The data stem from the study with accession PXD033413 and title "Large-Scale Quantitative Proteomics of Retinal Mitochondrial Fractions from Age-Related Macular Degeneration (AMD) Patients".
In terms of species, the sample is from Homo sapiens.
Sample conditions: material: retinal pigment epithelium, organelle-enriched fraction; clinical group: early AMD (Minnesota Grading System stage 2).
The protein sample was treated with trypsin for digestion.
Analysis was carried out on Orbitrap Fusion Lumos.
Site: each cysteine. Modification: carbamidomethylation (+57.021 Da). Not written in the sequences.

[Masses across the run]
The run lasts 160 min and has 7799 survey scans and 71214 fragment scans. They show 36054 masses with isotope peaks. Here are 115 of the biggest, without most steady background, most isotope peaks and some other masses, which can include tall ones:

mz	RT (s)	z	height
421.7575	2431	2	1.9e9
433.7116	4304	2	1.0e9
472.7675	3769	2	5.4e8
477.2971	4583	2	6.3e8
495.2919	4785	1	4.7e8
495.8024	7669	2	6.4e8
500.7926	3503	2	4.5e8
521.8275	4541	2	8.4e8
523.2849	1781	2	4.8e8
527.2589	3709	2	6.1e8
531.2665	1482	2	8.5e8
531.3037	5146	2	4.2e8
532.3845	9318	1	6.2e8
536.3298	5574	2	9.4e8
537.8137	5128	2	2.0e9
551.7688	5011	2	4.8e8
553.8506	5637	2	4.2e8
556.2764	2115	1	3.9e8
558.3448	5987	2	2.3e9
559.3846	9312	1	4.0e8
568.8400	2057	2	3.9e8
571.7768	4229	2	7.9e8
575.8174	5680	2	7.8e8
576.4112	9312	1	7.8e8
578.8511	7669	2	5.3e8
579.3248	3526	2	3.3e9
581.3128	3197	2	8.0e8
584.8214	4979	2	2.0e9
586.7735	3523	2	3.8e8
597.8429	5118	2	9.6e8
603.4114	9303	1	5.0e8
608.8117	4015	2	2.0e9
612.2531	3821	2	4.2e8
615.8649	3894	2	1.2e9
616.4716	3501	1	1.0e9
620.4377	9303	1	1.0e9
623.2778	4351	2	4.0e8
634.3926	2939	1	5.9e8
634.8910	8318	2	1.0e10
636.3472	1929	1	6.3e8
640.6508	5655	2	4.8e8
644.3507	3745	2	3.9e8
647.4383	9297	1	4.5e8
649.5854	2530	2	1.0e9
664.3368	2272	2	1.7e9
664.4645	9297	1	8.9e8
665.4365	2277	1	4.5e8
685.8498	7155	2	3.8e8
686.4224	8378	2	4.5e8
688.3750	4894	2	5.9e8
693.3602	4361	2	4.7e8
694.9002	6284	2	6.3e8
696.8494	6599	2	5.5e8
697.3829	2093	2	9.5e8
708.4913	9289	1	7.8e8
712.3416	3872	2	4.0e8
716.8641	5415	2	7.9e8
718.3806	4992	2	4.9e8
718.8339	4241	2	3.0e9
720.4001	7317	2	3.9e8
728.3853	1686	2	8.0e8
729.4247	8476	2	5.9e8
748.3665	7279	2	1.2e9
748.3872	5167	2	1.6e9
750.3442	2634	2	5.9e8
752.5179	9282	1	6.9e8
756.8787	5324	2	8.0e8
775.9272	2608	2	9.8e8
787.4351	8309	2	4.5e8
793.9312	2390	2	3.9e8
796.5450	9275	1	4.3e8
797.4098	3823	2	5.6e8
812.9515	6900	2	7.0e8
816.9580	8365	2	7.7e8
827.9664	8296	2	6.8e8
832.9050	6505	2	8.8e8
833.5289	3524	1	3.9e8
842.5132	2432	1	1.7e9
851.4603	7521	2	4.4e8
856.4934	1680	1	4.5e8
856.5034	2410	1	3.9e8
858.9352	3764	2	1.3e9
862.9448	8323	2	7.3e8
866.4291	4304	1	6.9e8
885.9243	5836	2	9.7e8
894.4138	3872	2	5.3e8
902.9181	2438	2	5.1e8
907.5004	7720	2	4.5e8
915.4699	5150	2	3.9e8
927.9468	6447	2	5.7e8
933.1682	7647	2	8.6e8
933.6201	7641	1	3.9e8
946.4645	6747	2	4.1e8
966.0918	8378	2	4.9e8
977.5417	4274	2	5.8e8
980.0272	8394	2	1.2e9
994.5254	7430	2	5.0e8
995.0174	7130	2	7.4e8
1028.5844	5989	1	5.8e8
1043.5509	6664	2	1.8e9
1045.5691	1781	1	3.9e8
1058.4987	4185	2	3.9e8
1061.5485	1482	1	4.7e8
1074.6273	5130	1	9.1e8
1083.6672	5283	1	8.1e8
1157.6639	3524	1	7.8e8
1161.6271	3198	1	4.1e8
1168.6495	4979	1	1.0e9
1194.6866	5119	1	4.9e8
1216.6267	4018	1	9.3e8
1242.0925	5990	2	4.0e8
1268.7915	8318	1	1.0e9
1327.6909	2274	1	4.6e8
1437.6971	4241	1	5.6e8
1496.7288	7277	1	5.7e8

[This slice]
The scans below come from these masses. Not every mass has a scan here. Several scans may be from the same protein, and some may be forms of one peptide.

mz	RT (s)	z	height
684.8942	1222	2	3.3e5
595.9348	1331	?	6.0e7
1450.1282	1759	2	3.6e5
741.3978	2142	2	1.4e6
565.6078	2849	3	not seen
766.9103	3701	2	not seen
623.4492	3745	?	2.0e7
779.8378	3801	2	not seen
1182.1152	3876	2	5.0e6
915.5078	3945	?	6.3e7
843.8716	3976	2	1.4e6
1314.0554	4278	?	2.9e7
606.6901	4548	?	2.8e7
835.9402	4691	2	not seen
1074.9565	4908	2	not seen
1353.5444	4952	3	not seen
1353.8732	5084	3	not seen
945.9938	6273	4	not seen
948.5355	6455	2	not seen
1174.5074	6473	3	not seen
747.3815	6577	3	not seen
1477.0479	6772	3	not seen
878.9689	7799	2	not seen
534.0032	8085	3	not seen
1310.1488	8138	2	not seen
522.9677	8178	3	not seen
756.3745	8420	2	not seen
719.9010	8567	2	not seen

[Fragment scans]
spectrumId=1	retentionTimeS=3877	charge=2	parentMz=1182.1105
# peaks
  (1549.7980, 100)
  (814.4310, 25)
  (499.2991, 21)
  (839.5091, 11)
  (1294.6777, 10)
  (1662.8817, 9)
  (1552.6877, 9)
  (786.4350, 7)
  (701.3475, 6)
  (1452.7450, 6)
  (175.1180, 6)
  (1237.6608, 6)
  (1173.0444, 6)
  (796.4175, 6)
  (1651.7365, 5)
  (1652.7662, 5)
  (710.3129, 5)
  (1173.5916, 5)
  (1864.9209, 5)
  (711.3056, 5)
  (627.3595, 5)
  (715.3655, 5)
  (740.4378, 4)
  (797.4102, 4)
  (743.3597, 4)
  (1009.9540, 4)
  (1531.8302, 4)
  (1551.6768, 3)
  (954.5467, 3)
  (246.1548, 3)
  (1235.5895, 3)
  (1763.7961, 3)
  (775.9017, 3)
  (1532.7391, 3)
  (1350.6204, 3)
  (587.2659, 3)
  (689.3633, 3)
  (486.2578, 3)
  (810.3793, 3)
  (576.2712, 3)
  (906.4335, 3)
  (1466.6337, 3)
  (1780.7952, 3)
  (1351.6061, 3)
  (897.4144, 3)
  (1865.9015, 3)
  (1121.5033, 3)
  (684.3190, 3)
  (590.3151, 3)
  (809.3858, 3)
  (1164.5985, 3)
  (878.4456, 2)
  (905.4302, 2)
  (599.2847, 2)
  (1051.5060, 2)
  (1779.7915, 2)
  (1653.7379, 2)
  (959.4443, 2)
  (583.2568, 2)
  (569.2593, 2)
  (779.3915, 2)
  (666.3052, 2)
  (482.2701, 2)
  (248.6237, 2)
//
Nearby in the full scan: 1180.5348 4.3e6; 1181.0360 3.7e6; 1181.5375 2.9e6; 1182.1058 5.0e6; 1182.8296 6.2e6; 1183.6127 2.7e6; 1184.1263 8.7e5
Peak annotations: 175.1180: y1, 482.2701: y4-NH3, 486.2578: b4, 499.2991: y4, 627.3595: y5, 684.3190: b6-NH3, 689.3633: y13-H2O(2+), 701.3475: b6, 740.4378: y6, 786.4350: a7, 796.4175: b7-H2O, 797.4102: b7-NH3, 814.4310: b7, 839.5091: y7, 954.5467: y8, 1173.5916: prec-NH3(2+), 1237.6608: y11, 1294.6777: y12, 1452.7450: y14, 1549.7980: y15, 1662.8817: y16, 1864.9209: b18
Proposed peptides:
- VKEESQLPGTGGPEDVLQPVQR 0.99
Likely co-fragmented peptide: DLDTHQVSDDLSETDISNEAR (2+), giving 246.1548: y2, 576.2712: y5, 710.3129: b6, 905.4302: y8, 1121.5033: y10, 1551.6768: y14

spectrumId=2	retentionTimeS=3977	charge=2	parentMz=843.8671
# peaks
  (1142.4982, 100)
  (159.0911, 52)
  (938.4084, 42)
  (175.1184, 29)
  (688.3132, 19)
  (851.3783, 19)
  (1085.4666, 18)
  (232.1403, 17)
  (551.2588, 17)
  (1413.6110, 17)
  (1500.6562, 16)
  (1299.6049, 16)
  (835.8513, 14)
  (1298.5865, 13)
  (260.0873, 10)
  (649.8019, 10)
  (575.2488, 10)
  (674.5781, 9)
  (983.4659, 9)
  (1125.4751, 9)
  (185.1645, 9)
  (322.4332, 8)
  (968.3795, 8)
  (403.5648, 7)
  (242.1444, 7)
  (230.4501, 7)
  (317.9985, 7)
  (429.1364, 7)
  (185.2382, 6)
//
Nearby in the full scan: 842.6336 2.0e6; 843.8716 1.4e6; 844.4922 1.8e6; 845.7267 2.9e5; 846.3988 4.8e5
Peak annotations: 159.0911: W immonium, 175.1184: y1, 260.0873: int(SDG), 551.2588: y4, 649.8019: y11(2+), 688.3132: y5, 851.3783: y6, 938.4084: y7, 1085.4666: y8, 1125.4751: y9-NH3, 1142.4982: y9, 1298.5865: y11, 1413.6110: y12, 1500.6562: y13
Proposed peptides:
- WSDGVGFSYHNFDR 0.99

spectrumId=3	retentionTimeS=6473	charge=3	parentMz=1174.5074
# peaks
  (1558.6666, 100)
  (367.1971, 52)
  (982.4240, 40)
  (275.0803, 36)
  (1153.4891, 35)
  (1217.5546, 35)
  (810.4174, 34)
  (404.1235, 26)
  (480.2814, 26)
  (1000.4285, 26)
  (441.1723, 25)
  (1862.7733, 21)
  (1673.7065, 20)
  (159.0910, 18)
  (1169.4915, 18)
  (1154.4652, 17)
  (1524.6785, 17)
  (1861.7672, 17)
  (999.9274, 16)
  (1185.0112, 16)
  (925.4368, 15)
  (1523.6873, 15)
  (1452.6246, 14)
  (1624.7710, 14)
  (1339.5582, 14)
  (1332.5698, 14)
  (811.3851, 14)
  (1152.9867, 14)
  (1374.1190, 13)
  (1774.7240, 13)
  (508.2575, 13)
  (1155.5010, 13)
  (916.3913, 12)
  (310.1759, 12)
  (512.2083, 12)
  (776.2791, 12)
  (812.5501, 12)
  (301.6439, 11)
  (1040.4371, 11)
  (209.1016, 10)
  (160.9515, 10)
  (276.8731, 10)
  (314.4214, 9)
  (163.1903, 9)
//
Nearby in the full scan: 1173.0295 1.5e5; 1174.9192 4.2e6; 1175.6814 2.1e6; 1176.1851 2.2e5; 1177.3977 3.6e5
Peak annotations: 159.0910: W immonium, 209.1016: int(AH), 275.0803: b2, 310.1759: y2, 367.1971: y3, 404.1235: b3, 441.1723: int(HSTD), 480.2814: y4, 776.2791: b6, 810.4174: y7, 916.3913: b15-NH3(2+), 925.4368: y8, 982.4240: b16(2+), 999.9274: y17(2+), 1000.4285: y17(2+) M+1, 1152.9867: b19(2+), 1153.4891: b9, 1185.0112: y20(2+), 1217.5546: y10, 1332.5698: y11, 1339.5582: b10, 1452.6246: b11, 1523.6873: b12, 1524.6785: b12 M+1, 1558.6666: y13, 1673.7065: y14, 1774.7240: y15, 1861.7672: y16, 1862.7733: y16 M+1
Proposed peptides:
- NCEEKDYTIWLAHSTDPEDYEDGCILGYK 0.99

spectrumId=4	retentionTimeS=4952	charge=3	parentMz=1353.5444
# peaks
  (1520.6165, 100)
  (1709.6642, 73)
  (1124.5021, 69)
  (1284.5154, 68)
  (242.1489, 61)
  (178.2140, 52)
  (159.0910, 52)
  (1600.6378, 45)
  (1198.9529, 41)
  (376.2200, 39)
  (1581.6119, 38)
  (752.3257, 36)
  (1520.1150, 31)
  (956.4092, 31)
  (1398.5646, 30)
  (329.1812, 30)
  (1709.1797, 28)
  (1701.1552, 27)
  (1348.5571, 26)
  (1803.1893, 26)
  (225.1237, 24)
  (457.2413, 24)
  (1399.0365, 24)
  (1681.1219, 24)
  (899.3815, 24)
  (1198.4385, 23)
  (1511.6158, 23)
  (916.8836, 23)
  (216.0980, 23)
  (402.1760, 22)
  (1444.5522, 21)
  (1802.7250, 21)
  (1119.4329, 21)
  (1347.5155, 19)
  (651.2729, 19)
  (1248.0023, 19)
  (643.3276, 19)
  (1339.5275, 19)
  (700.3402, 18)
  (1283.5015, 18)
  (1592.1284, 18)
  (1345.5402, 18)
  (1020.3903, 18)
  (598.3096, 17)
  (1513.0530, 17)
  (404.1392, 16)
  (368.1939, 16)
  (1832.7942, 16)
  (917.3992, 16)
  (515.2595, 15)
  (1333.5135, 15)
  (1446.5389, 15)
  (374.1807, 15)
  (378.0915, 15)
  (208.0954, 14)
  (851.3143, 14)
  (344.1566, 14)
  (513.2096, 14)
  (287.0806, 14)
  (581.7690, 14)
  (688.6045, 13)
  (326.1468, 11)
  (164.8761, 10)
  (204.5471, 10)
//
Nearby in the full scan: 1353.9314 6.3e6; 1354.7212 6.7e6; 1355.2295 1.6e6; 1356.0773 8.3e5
Peak annotations: 159.0910: W immonium, 216.0980: int(QS), 225.1237: b2-NH3, 242.1489: b2, 326.1468: y5(2+), 329.1812: b3, 344.1566: int(QSGA), 368.1939: b4-H2O, 376.2200: y3, 378.0915: int(GCC), 402.1760: int(SGAW), 404.1392: int(WGC), 457.2413: b5, 643.3276: b6, 651.2729: y5, 700.3402: b7, 752.3257: y6, 899.3815: y7, 956.4092: y8, 1020.3903: b9, 1124.5021: y10, 1198.4385: y19(2+), 1248.0023: y20(2+), 1283.5015: y21(2+), 1284.5154: y11, 1347.5155: y22(2+), 1348.5571: b12-NH3, 1444.5522: y12, 1511.6158: y25-NH3(2+), 1520.1150: y25(2+), 1520.6165: y25(2+) M+1, 1581.6119: y13
Proposed peptides:
- LQSGAWGCCPFTQAVCCEDHIHCCPAGFTCDTQK 0.99

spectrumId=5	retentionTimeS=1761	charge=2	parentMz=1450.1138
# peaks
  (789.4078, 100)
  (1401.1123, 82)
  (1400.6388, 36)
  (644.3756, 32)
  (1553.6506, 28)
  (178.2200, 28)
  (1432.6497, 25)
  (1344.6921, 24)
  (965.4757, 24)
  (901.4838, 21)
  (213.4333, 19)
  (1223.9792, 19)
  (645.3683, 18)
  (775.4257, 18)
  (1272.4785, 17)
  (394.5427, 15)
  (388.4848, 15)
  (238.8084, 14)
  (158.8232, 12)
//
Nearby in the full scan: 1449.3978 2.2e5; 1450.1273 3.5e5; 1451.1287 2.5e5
Peak annotations: -
Proposed peptides: not identified

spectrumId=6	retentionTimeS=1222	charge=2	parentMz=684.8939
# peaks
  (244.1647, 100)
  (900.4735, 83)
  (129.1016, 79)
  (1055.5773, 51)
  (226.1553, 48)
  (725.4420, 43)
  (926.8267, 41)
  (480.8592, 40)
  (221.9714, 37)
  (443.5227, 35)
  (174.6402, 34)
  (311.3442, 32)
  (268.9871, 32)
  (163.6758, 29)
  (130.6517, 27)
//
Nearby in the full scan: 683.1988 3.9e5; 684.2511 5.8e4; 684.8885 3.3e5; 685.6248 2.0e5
Peak annotations: 129.1016: y1-H2O, 226.1553: y2-H2O, 244.1647: y2, 900.4735: b9, 1055.5773: y10
Proposed peptides:
- KGKPSSDTVPKPK 0.90

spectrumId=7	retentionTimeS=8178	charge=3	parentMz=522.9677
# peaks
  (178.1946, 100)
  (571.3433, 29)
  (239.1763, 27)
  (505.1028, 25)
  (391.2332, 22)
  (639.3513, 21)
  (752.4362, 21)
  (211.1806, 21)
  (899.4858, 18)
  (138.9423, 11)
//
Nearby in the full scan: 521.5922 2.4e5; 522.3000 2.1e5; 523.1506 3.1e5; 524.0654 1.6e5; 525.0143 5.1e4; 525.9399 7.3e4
Peak annotations: 391.2332: y3, 571.3433: b5, 639.3513: y5, 752.4362: y6, 899.4858: y7
Proposed peptides:
- KEVTLPFLFTPFK 0.90

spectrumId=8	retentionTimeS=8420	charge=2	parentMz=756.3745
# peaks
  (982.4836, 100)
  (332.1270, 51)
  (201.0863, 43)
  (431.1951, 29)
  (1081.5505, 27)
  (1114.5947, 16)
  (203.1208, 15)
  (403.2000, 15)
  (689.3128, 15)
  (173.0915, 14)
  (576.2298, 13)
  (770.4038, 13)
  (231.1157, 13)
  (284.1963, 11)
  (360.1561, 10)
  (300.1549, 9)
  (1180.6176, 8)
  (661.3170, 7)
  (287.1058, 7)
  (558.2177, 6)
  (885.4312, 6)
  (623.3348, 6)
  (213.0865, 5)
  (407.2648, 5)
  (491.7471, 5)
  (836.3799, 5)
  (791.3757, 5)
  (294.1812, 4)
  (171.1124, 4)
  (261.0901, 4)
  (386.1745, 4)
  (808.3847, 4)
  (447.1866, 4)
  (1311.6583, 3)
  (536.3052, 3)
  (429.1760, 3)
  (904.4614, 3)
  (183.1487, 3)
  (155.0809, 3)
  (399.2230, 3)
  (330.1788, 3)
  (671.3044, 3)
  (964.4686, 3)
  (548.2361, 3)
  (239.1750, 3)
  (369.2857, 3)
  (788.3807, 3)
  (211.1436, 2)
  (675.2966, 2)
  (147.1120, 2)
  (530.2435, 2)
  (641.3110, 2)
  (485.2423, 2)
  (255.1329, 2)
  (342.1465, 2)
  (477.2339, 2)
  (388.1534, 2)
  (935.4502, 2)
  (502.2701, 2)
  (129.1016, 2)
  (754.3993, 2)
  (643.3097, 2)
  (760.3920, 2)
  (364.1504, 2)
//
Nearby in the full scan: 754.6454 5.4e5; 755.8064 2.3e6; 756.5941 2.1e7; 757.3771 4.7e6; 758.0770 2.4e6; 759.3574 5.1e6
Peak annotations: 129.1016: y1-H2O, 147.1120: y1, 173.0915: a2, 201.0863: b2, 203.1208: int(MV-CO), 213.0865: int(PD), 231.1157: int(MV), 261.0901: int(EM), 294.1812: y2, 332.1270: b3, 342.1465: int(EMV-H2O), 360.1561: int(EMV), 364.1504: int(FSE), 403.2000: a4, 407.2648: y3, 431.1951: b4, 447.1866: int(PDFS), 477.2339: int(FSEL), 491.7471: y8(2+), 536.3052: y4, 576.2298: int(PDFSE), 623.3348: y5, 689.3128: int(PDFSEL), 770.4038: y6, 885.4312: y7, 964.4686: y8-H2O, 982.4836: y8, 1081.5505: y9, 1180.6176: y10, 1311.6583: y11
Proposed peptides:
- AEMVVPDFSELFK 0.99
Likely co-fragmented peptide: LGLIPLISDDIVDK (2+), giving 171.1124: b2, 284.1963: b3, 791.3757: y7, 904.4614: y8, 1114.5947: y10

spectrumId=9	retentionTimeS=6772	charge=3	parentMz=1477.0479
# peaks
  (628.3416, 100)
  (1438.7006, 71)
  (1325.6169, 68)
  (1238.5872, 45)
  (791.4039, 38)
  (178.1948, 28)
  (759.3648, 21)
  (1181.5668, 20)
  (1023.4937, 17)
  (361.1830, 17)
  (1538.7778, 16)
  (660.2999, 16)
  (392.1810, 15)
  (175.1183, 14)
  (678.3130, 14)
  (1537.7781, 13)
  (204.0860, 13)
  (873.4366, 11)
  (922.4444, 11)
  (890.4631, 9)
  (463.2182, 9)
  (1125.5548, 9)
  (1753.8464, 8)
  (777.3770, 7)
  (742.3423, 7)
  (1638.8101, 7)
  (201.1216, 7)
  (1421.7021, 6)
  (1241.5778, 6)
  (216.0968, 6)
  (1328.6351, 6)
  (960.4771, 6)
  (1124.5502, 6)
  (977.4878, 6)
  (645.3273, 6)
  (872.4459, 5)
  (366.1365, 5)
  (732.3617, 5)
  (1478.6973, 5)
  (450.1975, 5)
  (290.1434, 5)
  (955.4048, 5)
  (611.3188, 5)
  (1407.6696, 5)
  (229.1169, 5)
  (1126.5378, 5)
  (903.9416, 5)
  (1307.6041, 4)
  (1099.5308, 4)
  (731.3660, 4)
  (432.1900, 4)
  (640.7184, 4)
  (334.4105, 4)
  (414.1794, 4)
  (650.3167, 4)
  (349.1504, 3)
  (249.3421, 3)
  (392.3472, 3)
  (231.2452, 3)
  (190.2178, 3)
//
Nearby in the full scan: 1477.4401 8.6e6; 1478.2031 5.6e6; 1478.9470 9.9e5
Peak annotations: -
Proposed peptides: no peptide assigned

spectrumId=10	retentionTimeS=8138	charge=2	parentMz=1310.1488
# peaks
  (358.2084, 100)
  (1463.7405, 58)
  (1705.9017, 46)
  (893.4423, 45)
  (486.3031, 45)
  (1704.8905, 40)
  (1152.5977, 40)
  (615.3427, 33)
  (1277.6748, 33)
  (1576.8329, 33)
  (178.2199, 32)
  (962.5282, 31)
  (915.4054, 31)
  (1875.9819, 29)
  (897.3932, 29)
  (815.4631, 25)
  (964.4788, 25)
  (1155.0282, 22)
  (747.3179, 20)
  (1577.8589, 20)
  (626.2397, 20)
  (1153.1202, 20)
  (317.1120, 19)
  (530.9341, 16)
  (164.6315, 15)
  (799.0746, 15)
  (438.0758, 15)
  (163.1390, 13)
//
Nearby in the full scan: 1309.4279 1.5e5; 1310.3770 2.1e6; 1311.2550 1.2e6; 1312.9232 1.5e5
Peak annotations: 317.1120: b4, 358.2084: y4, 486.3031: y5, 615.3427: y6, 626.2397: b7-H2O, 815.4631: y8, 897.3932: b10-H2O, 915.4054: b10, 962.5282: y9, 1277.6748: y12, 1463.7405: y13, 1576.8329: y14, 1704.8905: y15, 1705.9017: y15 M+1
Proposed peptides:
- GGSDPETTGIQIWSEVFTVEKPGGK 0.90

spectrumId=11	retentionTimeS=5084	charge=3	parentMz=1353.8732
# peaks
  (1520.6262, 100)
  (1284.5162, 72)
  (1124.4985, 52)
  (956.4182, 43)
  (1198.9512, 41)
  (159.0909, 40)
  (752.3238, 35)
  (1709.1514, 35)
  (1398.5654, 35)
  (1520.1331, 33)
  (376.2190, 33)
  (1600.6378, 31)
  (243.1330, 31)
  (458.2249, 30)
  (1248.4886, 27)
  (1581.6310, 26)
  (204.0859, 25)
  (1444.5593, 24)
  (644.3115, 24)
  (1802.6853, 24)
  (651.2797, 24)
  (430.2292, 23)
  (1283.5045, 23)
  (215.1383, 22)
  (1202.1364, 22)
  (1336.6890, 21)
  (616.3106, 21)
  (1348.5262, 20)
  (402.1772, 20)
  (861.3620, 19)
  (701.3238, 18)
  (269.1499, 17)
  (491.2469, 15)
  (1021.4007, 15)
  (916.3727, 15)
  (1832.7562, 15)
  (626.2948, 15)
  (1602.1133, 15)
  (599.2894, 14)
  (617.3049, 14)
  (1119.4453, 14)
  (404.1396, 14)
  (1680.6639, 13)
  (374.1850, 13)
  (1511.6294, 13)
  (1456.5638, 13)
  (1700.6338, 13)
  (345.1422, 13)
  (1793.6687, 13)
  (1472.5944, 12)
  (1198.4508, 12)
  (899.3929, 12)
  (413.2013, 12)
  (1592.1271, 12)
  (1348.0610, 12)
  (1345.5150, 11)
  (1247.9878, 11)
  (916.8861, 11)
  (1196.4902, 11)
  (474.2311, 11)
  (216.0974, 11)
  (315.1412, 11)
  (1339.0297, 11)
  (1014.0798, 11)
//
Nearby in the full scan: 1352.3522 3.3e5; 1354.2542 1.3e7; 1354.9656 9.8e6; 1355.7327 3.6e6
Compared with scan 4, this peptide measures about 0.99 Da heavier. Recurring here: that scan's y10, y11, y12, y13, y19(2+), y20(2+), y21(2+) and y25(2+). Moved by the same mass: that scan's b2 to 243.1330, b5 to 458.2249, b6 to 644.3115, b7 to 701.3238.
Peak annotations: 159.0909: W immonium, 215.1383: a2, 216.0974: int(SGA), 243.1330: b2, 345.1422: int(DTQ), 376.2190: y3, 402.1772: int(SGAW), 404.1396: int(WGC), 430.2292: a5, 458.2249: b5, 474.2311: int(PFTQ), 491.2469: y4, 616.3106: a6, 626.2948: b6-H2O, 644.3115: b6, 651.2797: y5, 701.3238: b7, 752.3238: y6, 861.3620: b8, 899.3929: y7, 916.3727: y15(2+), 956.4182: y8, 1021.4007: b9, 1124.4985: y10, 1198.4508: y19(2+), 1247.9878: y20(2+), 1248.4886: b11-NH3, 1283.5045: y21(2+), 1284.5162: y11, 1339.0297: y22-NH3(2+), 1348.5262: b12-H2O, 1444.5593: y12, 1511.6294: y25-NH3(2+), 1520.1331: y25(2+), 1520.6262: y25(2+) M+1, 1581.6310: y13
Proposed peptides:
- LQ[Deamidated]SGAWGCCPFTQAVCCEDHIHCCPAGFTCDTQK 0.98

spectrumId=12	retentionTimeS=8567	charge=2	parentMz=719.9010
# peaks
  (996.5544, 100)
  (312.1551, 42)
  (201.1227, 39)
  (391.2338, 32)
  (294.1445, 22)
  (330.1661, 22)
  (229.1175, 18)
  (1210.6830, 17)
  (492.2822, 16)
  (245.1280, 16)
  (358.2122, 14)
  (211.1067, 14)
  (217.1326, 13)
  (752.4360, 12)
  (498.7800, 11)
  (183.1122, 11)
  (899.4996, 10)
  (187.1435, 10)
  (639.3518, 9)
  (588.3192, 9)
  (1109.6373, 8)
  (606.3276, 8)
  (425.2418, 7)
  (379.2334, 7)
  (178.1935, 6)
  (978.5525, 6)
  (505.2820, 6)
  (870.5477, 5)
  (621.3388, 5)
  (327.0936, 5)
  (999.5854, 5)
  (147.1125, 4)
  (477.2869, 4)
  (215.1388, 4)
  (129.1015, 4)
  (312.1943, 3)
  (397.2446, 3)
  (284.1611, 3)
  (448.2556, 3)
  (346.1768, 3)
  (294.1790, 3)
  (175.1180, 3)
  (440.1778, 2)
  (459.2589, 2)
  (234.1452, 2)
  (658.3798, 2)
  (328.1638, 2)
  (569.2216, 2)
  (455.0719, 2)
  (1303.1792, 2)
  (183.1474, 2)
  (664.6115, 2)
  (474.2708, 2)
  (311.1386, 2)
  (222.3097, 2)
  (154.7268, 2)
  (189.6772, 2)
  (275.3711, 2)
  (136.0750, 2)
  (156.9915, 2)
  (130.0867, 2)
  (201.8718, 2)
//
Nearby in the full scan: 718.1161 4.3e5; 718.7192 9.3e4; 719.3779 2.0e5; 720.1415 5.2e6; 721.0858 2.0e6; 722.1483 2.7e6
Against scan 7, the neutral mass is about 128.09 Da lighter. The peaks in common include that scan's y3, y5, y6 and y7.
Peak annotations: 129.1015: y1-H2O, 130.0867: y1-NH3, 147.1125: y1, 187.1435: int(TL-CO), 201.1227: a2, 211.1067: b2-H2O, 215.1388: int(TL), 217.1326: int(PF-CO), 229.1175: b2, 245.1280: int(PF), 294.1790: y2, 312.1551: b3-H2O, 328.1638: int(FTP-H2O), 330.1661: b3, 346.1768: int(FTP), 358.2122: int(LPF), 391.2338: y3, 425.2418: b4-H2O, 459.2589: int(TLPF), 474.2708: y4-H2O, 492.2822: y4, 498.7800: y8(2+), 505.2820: int(PFLF), 606.3276: int(PFLFT), 621.3388: y5-H2O, 639.3518: y5, 752.4360: y6, 899.4996: y7, 978.5525: y8-H2O, 996.5544: y8, 1109.6373: y9, 1210.6830: y10
Proposed peptides:
- EVTLPFLFTPFK 0.99

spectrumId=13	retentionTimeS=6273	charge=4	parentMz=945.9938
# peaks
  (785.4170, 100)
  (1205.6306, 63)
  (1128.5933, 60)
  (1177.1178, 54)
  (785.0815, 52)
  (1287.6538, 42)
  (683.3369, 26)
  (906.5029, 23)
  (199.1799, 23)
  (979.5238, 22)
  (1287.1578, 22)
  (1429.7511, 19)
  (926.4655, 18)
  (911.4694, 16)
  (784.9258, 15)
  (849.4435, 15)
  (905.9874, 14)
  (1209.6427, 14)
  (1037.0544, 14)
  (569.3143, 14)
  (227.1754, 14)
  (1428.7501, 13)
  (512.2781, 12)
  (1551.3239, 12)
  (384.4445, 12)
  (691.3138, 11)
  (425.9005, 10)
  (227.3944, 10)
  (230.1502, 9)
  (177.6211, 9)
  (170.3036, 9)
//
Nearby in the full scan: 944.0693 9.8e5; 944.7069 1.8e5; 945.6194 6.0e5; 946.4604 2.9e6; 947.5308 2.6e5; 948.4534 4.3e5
Peak annotations: -
Proposed peptides: not identified

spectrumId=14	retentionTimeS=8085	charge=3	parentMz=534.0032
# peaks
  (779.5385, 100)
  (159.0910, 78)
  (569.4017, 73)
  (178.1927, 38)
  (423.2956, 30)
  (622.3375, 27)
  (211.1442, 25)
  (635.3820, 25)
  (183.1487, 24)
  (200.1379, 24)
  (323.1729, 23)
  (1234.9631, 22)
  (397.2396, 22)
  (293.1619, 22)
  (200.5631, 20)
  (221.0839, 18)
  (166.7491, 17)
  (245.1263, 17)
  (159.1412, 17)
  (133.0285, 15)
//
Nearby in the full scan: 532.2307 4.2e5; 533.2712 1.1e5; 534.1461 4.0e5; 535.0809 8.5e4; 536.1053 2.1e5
Peak annotations: 159.0910: W immonium, 183.1487: int(PL-CO), 200.1379: b2, 211.1442: int(PL), 323.1729: int(PGPA), 423.2956: int(PLLV), 569.4017: y5, 622.3375: int(PGPALW), 635.3820: b7, 779.5385: y7
Proposed peptides:
- AKPGPALWPLPLLVK 0.90

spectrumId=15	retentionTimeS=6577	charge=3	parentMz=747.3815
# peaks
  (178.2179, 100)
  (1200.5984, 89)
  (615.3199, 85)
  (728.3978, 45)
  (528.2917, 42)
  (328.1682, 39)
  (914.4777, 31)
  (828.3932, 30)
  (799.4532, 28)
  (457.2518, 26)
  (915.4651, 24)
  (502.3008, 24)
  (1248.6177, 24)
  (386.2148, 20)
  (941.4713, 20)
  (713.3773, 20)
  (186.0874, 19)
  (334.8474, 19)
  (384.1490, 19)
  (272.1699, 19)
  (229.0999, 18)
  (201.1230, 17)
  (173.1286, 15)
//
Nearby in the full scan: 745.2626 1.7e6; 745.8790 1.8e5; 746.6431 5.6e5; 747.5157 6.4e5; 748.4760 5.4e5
Peak annotations: 173.1286: int(IS-CO), 186.0874: b2, 201.1230: int(IS), 229.0999: int(PM), 272.1699: y2, 328.1682: int(VPM), 384.1490: b4-H2O, 386.2148: y3, 457.2518: y4, 528.2917: y5, 615.3199: y6, 728.3978: y7, 799.4532: y8, 828.3932: b8, 914.4777: y9, 941.4713: b9, 1200.5984: y12
Proposed peptides:
- NASEVPMVLVGTQDAISAANPR 0.99

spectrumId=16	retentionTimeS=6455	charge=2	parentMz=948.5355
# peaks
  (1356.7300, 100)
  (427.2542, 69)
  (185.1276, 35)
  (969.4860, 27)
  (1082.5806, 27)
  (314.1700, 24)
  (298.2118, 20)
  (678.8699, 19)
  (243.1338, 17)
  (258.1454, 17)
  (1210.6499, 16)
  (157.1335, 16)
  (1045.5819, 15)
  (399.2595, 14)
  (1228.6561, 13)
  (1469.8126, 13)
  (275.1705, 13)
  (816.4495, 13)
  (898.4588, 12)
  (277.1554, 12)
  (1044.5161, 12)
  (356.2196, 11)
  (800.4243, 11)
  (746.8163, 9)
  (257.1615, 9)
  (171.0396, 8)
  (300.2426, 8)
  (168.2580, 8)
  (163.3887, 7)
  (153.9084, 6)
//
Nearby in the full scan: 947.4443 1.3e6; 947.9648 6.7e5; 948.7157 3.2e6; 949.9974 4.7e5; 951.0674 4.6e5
Peak annotations: 157.1335: a2, 185.1276: b2, 243.1338: int(LE), 257.1615: y2-H2O, 258.1454: y2-NH3, 275.1705: y2, 298.2118: b3, 314.1700: int(ALE), 356.2196: int(LEL), 399.2595: a4, 427.2542: b4, 678.8699: y12(2+), 816.4495: y7, 1045.5819: y9, 1356.7300: y12, 1469.8126: y13
Proposed peptides:
- LALELPDVTKEDLAIQK 0.90

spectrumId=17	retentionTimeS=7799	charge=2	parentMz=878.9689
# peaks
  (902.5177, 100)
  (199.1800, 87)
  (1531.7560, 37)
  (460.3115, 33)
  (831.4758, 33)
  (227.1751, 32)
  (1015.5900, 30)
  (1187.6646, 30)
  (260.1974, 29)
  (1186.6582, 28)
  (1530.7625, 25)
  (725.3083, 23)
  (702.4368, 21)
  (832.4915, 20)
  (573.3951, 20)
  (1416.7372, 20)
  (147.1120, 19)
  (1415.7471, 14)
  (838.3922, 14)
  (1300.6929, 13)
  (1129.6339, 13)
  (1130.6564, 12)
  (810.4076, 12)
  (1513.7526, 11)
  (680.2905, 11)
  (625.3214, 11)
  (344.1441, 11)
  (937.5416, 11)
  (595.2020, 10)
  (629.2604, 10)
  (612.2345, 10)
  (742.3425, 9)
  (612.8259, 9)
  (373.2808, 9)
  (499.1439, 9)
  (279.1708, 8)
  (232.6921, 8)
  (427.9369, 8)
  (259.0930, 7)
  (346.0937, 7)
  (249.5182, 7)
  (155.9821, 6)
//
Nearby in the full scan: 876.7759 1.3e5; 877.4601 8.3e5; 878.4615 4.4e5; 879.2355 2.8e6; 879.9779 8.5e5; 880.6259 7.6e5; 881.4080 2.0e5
Peak annotations: 147.1120: y1, 199.1800: a2, 227.1751: b2, 259.0930: int(EE), 260.1974: y2, 344.1441: int(LDD), 373.2808: y3, 460.3115: y4, 573.3951: y5, 702.4368: y6, 725.3083: b7-NH3, 742.3425: b7, 831.4758: y7, 838.3922: b8-NH3, 902.5177: y8, 1015.5900: y9, 1129.6339: y10, 1186.6582: y11, 1187.6646: y11 M+1, 1300.6929: y12, 1415.7471: y13, 1513.7526: y14-NH3, 1530.7625: y14, 1531.7560: y14 M+1
Proposed peptides:
- LLDDNGNIAEELSILK 0.99

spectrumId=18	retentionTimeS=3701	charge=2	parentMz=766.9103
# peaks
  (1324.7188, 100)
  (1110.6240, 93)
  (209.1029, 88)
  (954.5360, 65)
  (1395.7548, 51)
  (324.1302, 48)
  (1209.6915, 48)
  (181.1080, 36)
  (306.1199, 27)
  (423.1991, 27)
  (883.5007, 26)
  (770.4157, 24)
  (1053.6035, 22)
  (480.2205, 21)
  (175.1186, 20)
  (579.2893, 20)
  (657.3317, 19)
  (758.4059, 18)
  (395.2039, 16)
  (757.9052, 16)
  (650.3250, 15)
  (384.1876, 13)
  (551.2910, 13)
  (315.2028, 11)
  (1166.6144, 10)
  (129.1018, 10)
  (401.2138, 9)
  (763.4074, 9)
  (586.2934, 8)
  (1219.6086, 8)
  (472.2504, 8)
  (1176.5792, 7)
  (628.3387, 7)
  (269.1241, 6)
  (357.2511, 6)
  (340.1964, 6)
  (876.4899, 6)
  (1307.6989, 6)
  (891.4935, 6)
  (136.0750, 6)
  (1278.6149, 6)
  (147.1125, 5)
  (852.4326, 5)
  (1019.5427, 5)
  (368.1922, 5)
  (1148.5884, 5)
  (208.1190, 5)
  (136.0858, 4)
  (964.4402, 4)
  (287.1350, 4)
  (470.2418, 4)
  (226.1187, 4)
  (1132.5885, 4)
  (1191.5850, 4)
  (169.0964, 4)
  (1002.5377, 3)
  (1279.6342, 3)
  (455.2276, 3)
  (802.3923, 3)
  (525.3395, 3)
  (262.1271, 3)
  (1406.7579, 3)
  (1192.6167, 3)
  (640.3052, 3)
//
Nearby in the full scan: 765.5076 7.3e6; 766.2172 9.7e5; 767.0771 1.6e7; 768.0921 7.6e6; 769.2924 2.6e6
Peak annotations: 169.0964: int(AP), 175.1186: y1, 181.1080: a2, 209.1029: b2, 287.1350: y2-NH3, 306.1199: b3-H2O, 324.1302: b3, 384.1876: y3-NH3, 395.2039: a4, 401.2138: y3, 423.1991: b4, 455.2276: y4-NH3, 472.2504: y4, 480.2205: b5, 551.2910: a6, 579.2893: b6, 586.2934: y5, 640.3052: y6-NH3, 650.3250: b7, 657.3317: y6, 757.9052: prec-H2O(2+), 758.4059: prec-H2O(2+) M+1, 763.4074: b8, 770.4157: y7, 876.4899: b9, 883.5007: y8, 954.5360: y9, 1053.6035: y10, 1110.6240: y11, 1209.6915: y12, 1307.6989: y13-NH3, 1324.7188: y13, 1395.7548: y14
Proposed peptides:
- HADVGVALLANAPER 0.99
Likely co-fragmented peptide: GPNVFQGYLKDPAK (2+), giving 147.1125: y1, 269.1241: b3, 315.2028: y3, 368.1922: b4, 891.4935: y8, 1166.6144: y10, 1219.6086: b11

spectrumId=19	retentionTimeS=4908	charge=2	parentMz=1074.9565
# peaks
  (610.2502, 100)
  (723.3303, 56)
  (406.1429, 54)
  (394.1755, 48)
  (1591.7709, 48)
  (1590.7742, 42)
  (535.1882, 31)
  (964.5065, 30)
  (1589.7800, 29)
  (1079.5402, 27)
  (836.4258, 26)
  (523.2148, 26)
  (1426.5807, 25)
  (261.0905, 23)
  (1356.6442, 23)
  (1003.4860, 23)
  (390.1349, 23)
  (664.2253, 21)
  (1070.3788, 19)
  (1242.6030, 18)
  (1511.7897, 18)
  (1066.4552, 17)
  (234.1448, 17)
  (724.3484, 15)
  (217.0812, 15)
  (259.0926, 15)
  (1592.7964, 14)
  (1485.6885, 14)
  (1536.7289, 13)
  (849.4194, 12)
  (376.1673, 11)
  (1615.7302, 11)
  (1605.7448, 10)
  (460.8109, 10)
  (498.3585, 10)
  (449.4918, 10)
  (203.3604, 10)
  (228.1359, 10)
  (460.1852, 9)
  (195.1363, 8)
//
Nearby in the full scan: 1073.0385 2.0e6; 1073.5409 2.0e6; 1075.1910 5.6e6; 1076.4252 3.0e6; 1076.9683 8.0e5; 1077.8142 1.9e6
Peak annotations: 217.0812: int(SE), 234.1448: y2, 259.0926: int(EE), 261.0905: int(ME), 376.1673: y3-H2O, 390.1349: int(MEE), 394.1755: y3, 406.1429: b3, 523.2148: y4, 535.1882: b4, 610.2502: y5, 664.2253: b5, 723.3303: y6, 836.4258: y7, 964.5065: y8, 1070.3788: b8, 1079.5402: y9, 1242.6030: y10, 1356.6442: y11, 1426.5807: b11, 1485.6885: y12
Proposed peptides:
- [Gln->pyro-Glu]-QYMEEENYDKIISECSK 0.99

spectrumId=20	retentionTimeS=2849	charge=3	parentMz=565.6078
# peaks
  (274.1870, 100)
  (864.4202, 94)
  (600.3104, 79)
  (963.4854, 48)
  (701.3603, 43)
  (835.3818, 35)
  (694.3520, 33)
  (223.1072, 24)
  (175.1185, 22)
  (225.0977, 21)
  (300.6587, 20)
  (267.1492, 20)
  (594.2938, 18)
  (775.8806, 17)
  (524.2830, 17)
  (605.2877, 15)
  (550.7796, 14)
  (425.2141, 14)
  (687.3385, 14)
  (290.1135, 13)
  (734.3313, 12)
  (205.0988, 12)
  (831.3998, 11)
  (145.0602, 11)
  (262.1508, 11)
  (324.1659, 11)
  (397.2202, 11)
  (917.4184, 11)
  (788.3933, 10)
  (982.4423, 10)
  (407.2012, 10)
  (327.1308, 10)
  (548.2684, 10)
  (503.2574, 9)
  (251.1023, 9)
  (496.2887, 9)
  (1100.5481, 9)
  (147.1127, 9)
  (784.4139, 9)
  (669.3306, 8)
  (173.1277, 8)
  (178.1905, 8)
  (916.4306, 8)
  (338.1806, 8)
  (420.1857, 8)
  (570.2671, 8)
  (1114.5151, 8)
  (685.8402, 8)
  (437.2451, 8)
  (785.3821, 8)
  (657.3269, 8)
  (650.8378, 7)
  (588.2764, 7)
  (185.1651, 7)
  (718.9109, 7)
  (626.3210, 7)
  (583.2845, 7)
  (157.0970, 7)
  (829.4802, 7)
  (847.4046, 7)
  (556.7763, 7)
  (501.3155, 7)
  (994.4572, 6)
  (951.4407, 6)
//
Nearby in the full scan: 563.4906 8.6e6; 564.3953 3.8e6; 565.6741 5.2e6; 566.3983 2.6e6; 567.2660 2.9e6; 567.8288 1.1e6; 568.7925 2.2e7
Peak annotations: 145.0602: b2, 175.1185: y1, 223.1072: int(SY-CO), 225.0977: int(SH), 251.1023: int(SY), 274.1870: y2, 290.1135: b3-H2O, 300.6587: y5(2+), 324.1659: int(SHV), 327.1308: int(PND), 338.1806: int(LSH), 407.2012: b8-H2O(2+), 425.2141: int(SLSH), 503.2574: y4, 550.7796: y9(2+), 583.2845: y5-NH3, 594.2938: y10(2+), 600.3104: y5, 650.8378: y11(2+), 685.8402: y12-NH3(2+), 694.3520: y12(2+), 701.3603: y6, 775.8806: y13(2+), 831.3998: b8, 847.4046: y7-NH3, 864.4202: y7, 963.4854: y8, 994.4572: b9, 1100.5481: y9
Proposed peptides:
- GSYSLSHVYTPNDVR 0.99

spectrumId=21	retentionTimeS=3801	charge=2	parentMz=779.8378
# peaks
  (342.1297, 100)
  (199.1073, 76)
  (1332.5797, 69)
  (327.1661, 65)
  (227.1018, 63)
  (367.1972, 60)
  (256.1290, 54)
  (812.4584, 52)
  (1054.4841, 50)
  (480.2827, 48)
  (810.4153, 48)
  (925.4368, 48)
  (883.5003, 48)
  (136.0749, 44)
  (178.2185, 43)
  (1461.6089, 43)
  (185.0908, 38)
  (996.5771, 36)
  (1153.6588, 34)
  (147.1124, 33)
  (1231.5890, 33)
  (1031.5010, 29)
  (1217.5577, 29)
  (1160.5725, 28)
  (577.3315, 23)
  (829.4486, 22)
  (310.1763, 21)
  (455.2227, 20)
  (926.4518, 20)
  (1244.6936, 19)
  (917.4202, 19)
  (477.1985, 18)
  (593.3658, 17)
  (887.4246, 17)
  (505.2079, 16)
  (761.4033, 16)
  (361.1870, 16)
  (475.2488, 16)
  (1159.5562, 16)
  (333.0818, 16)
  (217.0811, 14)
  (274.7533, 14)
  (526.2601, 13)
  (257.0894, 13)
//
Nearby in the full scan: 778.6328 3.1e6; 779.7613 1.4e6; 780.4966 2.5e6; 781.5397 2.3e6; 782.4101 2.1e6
Compared with scan 3, this peptide measures about 1962.84 Da lighter. Recurring here: that scan's y2, y3, y4, y7, y8, y10 and y11.
Peak annotations: 136.0749: Y immonium, 147.1124: y1, 199.1073: a2, 227.1018: b2, 310.1763: y2, 342.1297: b3, 367.1972: y3, 480.2827: y4, 593.3658: y5, 810.4153: y7, 925.4368: y8, 1054.4841: y9, 1217.5577: y10, 1332.5797: y11, 1461.6089: y12
Proposed peptides:
- PEDYEDGCILGYK 0.99

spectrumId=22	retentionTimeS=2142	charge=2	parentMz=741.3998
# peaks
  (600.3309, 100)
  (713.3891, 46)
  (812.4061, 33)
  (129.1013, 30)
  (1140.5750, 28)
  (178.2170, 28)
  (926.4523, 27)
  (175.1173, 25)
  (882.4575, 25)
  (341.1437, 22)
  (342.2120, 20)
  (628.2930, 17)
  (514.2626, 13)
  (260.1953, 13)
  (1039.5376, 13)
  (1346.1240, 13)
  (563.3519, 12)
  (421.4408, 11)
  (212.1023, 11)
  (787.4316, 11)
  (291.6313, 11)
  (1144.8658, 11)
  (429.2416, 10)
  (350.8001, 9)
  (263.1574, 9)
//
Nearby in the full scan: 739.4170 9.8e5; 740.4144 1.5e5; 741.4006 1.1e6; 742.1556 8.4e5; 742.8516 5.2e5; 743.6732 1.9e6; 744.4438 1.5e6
Peak annotations: 129.1013: y1-H2O, 212.1023: int(NP), 260.1953: y2, 341.1437: int(PNE), 342.2120: b3, 600.3309: y5, 812.4061: y7, 882.4575: b8, 926.4523: y8, 1039.5376: y9, 1140.5750: y10
Proposed peptides:
- KNVTLNPDPNEIK 0.99

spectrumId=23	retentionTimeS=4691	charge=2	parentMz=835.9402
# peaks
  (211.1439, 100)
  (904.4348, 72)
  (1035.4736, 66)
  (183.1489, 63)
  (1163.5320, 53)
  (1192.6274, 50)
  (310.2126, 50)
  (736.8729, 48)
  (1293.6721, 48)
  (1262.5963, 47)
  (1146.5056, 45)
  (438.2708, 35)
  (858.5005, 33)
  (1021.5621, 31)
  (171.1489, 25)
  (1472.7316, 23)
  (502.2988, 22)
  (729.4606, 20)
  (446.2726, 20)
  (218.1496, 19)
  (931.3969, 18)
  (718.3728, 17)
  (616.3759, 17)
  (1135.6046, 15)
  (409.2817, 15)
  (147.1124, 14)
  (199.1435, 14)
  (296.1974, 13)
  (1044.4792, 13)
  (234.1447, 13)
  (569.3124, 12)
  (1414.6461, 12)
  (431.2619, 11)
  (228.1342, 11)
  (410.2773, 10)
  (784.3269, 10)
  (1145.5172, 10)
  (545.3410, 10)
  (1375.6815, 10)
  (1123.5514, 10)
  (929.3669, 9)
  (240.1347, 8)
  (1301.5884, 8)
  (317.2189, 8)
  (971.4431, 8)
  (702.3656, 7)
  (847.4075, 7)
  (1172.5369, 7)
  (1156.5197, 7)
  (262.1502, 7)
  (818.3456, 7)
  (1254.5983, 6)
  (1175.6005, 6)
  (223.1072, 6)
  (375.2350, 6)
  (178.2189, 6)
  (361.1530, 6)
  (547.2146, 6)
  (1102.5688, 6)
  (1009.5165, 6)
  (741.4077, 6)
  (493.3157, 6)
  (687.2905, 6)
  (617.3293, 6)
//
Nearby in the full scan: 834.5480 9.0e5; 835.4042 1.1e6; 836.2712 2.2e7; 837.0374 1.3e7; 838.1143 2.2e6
Peak annotations: 147.1124: y1, 171.1489: a2, 183.1489: int(PL-CO), 199.1435: b2, 211.1439: int(PL), 218.1496: y2, 228.1342: int(VQ), 296.1974: b3, 310.2126: int(VPL), 317.2189: y3, 409.2817: b4, 431.2619: y4, 438.2708: int(PLVQ), 502.2988: y5, 569.3124: int(PLVQM), 617.3293: y6, 718.3728: y7, 736.8729: y14(2+), 847.4075: y8, 904.4348: y9, 1035.4736: y10, 1145.5172: y11-H2O, 1146.5056: y11-NH3, 1163.5320: y11, 1262.5963: y12, 1375.6815: y13, 1472.7316: y14
Proposed peptides:
- VVPLVQMGETDANVAK 0.99
Likely co-fragmented peptide: YSQTGNYELAVALSR (2+), giving 262.1502: y2, 375.2350: y3, 446.2726: y4, 545.3410: y5, 616.3759: y6, 729.4606: y7, 858.5005: y8, 1021.5621: y9, 1135.6046: y10, 1192.6274: y11, 1293.6721: y12

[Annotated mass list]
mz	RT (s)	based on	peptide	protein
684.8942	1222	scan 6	KGKPSSDTVPKPK	TOP2B
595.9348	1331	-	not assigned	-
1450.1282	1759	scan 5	not assigned	-
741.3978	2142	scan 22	KNVTLNPDPNEIK	IDI1
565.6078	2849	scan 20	GSYSLSHVYTPNDVR	HEXB
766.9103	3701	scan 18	HADVGVALLANAPER	ATP13A1
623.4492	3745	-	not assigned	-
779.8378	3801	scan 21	PEDYEDGCILGYK	SORT1
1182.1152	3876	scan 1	VKEESQLPGTGGPEDVLQPVQR	AKAP12
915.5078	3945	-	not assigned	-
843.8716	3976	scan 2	WSDGVGFSYHNFDR	MRC2
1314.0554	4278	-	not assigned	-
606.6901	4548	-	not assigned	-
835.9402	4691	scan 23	VVPLVQMGETDANVAK	MMAB
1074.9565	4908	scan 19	[Gln->pyro-Glu]-QYMEEENYDKIISECSK	TOMM70
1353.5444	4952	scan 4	LQSGAWGCCPFTQAVCCEDHIHCCPAGFTCDTQK	GRN
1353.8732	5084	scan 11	LQ[Deamidated]SGAWGCCPFTQAVCCEDHIHCCPAGFTCDTQK	GRN
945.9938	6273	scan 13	not assigned	-
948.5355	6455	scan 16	LALELPDVTKEDLAIQK	RMDN3
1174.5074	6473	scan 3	NCEEKDYTIWLAHSTDPEDYEDGCILGYK	SORT1
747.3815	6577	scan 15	NASEVPMVLVGTQDAISAANPR	AGAP3
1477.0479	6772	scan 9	not assigned	-
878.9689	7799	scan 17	LLDDNGNIAEELSILK	SELENOF
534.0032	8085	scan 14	AKPGPALWPLPLLVK	HEXB
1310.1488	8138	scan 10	GGSDPETTGIQIWSEVFTVEKPGGK	ATL3
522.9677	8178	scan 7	KEVTLPFLFTPFK	PIGN
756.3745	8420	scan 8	AEMVVPDFSELFK	ATP13A1
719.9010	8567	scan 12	EVTLPFLFTPFK	PIGN

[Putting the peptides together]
- Scans 3 and 21: 2 peptides of Sortilin (SORT1, Q99523). These scans cover residues 611-639 of its 831 residues.
- Scans 7 and 12: 2 peptides of GPI ethanolamine phosphate transferase 1 (PIGN, O95427). These scans cover residues 379-391 of its 931 residues.
- Scans 8 and 18: 2 peptides of Endoplasmic reticulum transmembrane helix translocase (ATP13A1, Q9HD20). These scans cover residues 227-239 and 874-888 of its 1204 residues.
- Scans 14 and 20: 2 peptides of Beta-hexosaminidase subunit beta (HEXB, P07686). These scans cover residues 50-64 and 258-272 of its 556 residues.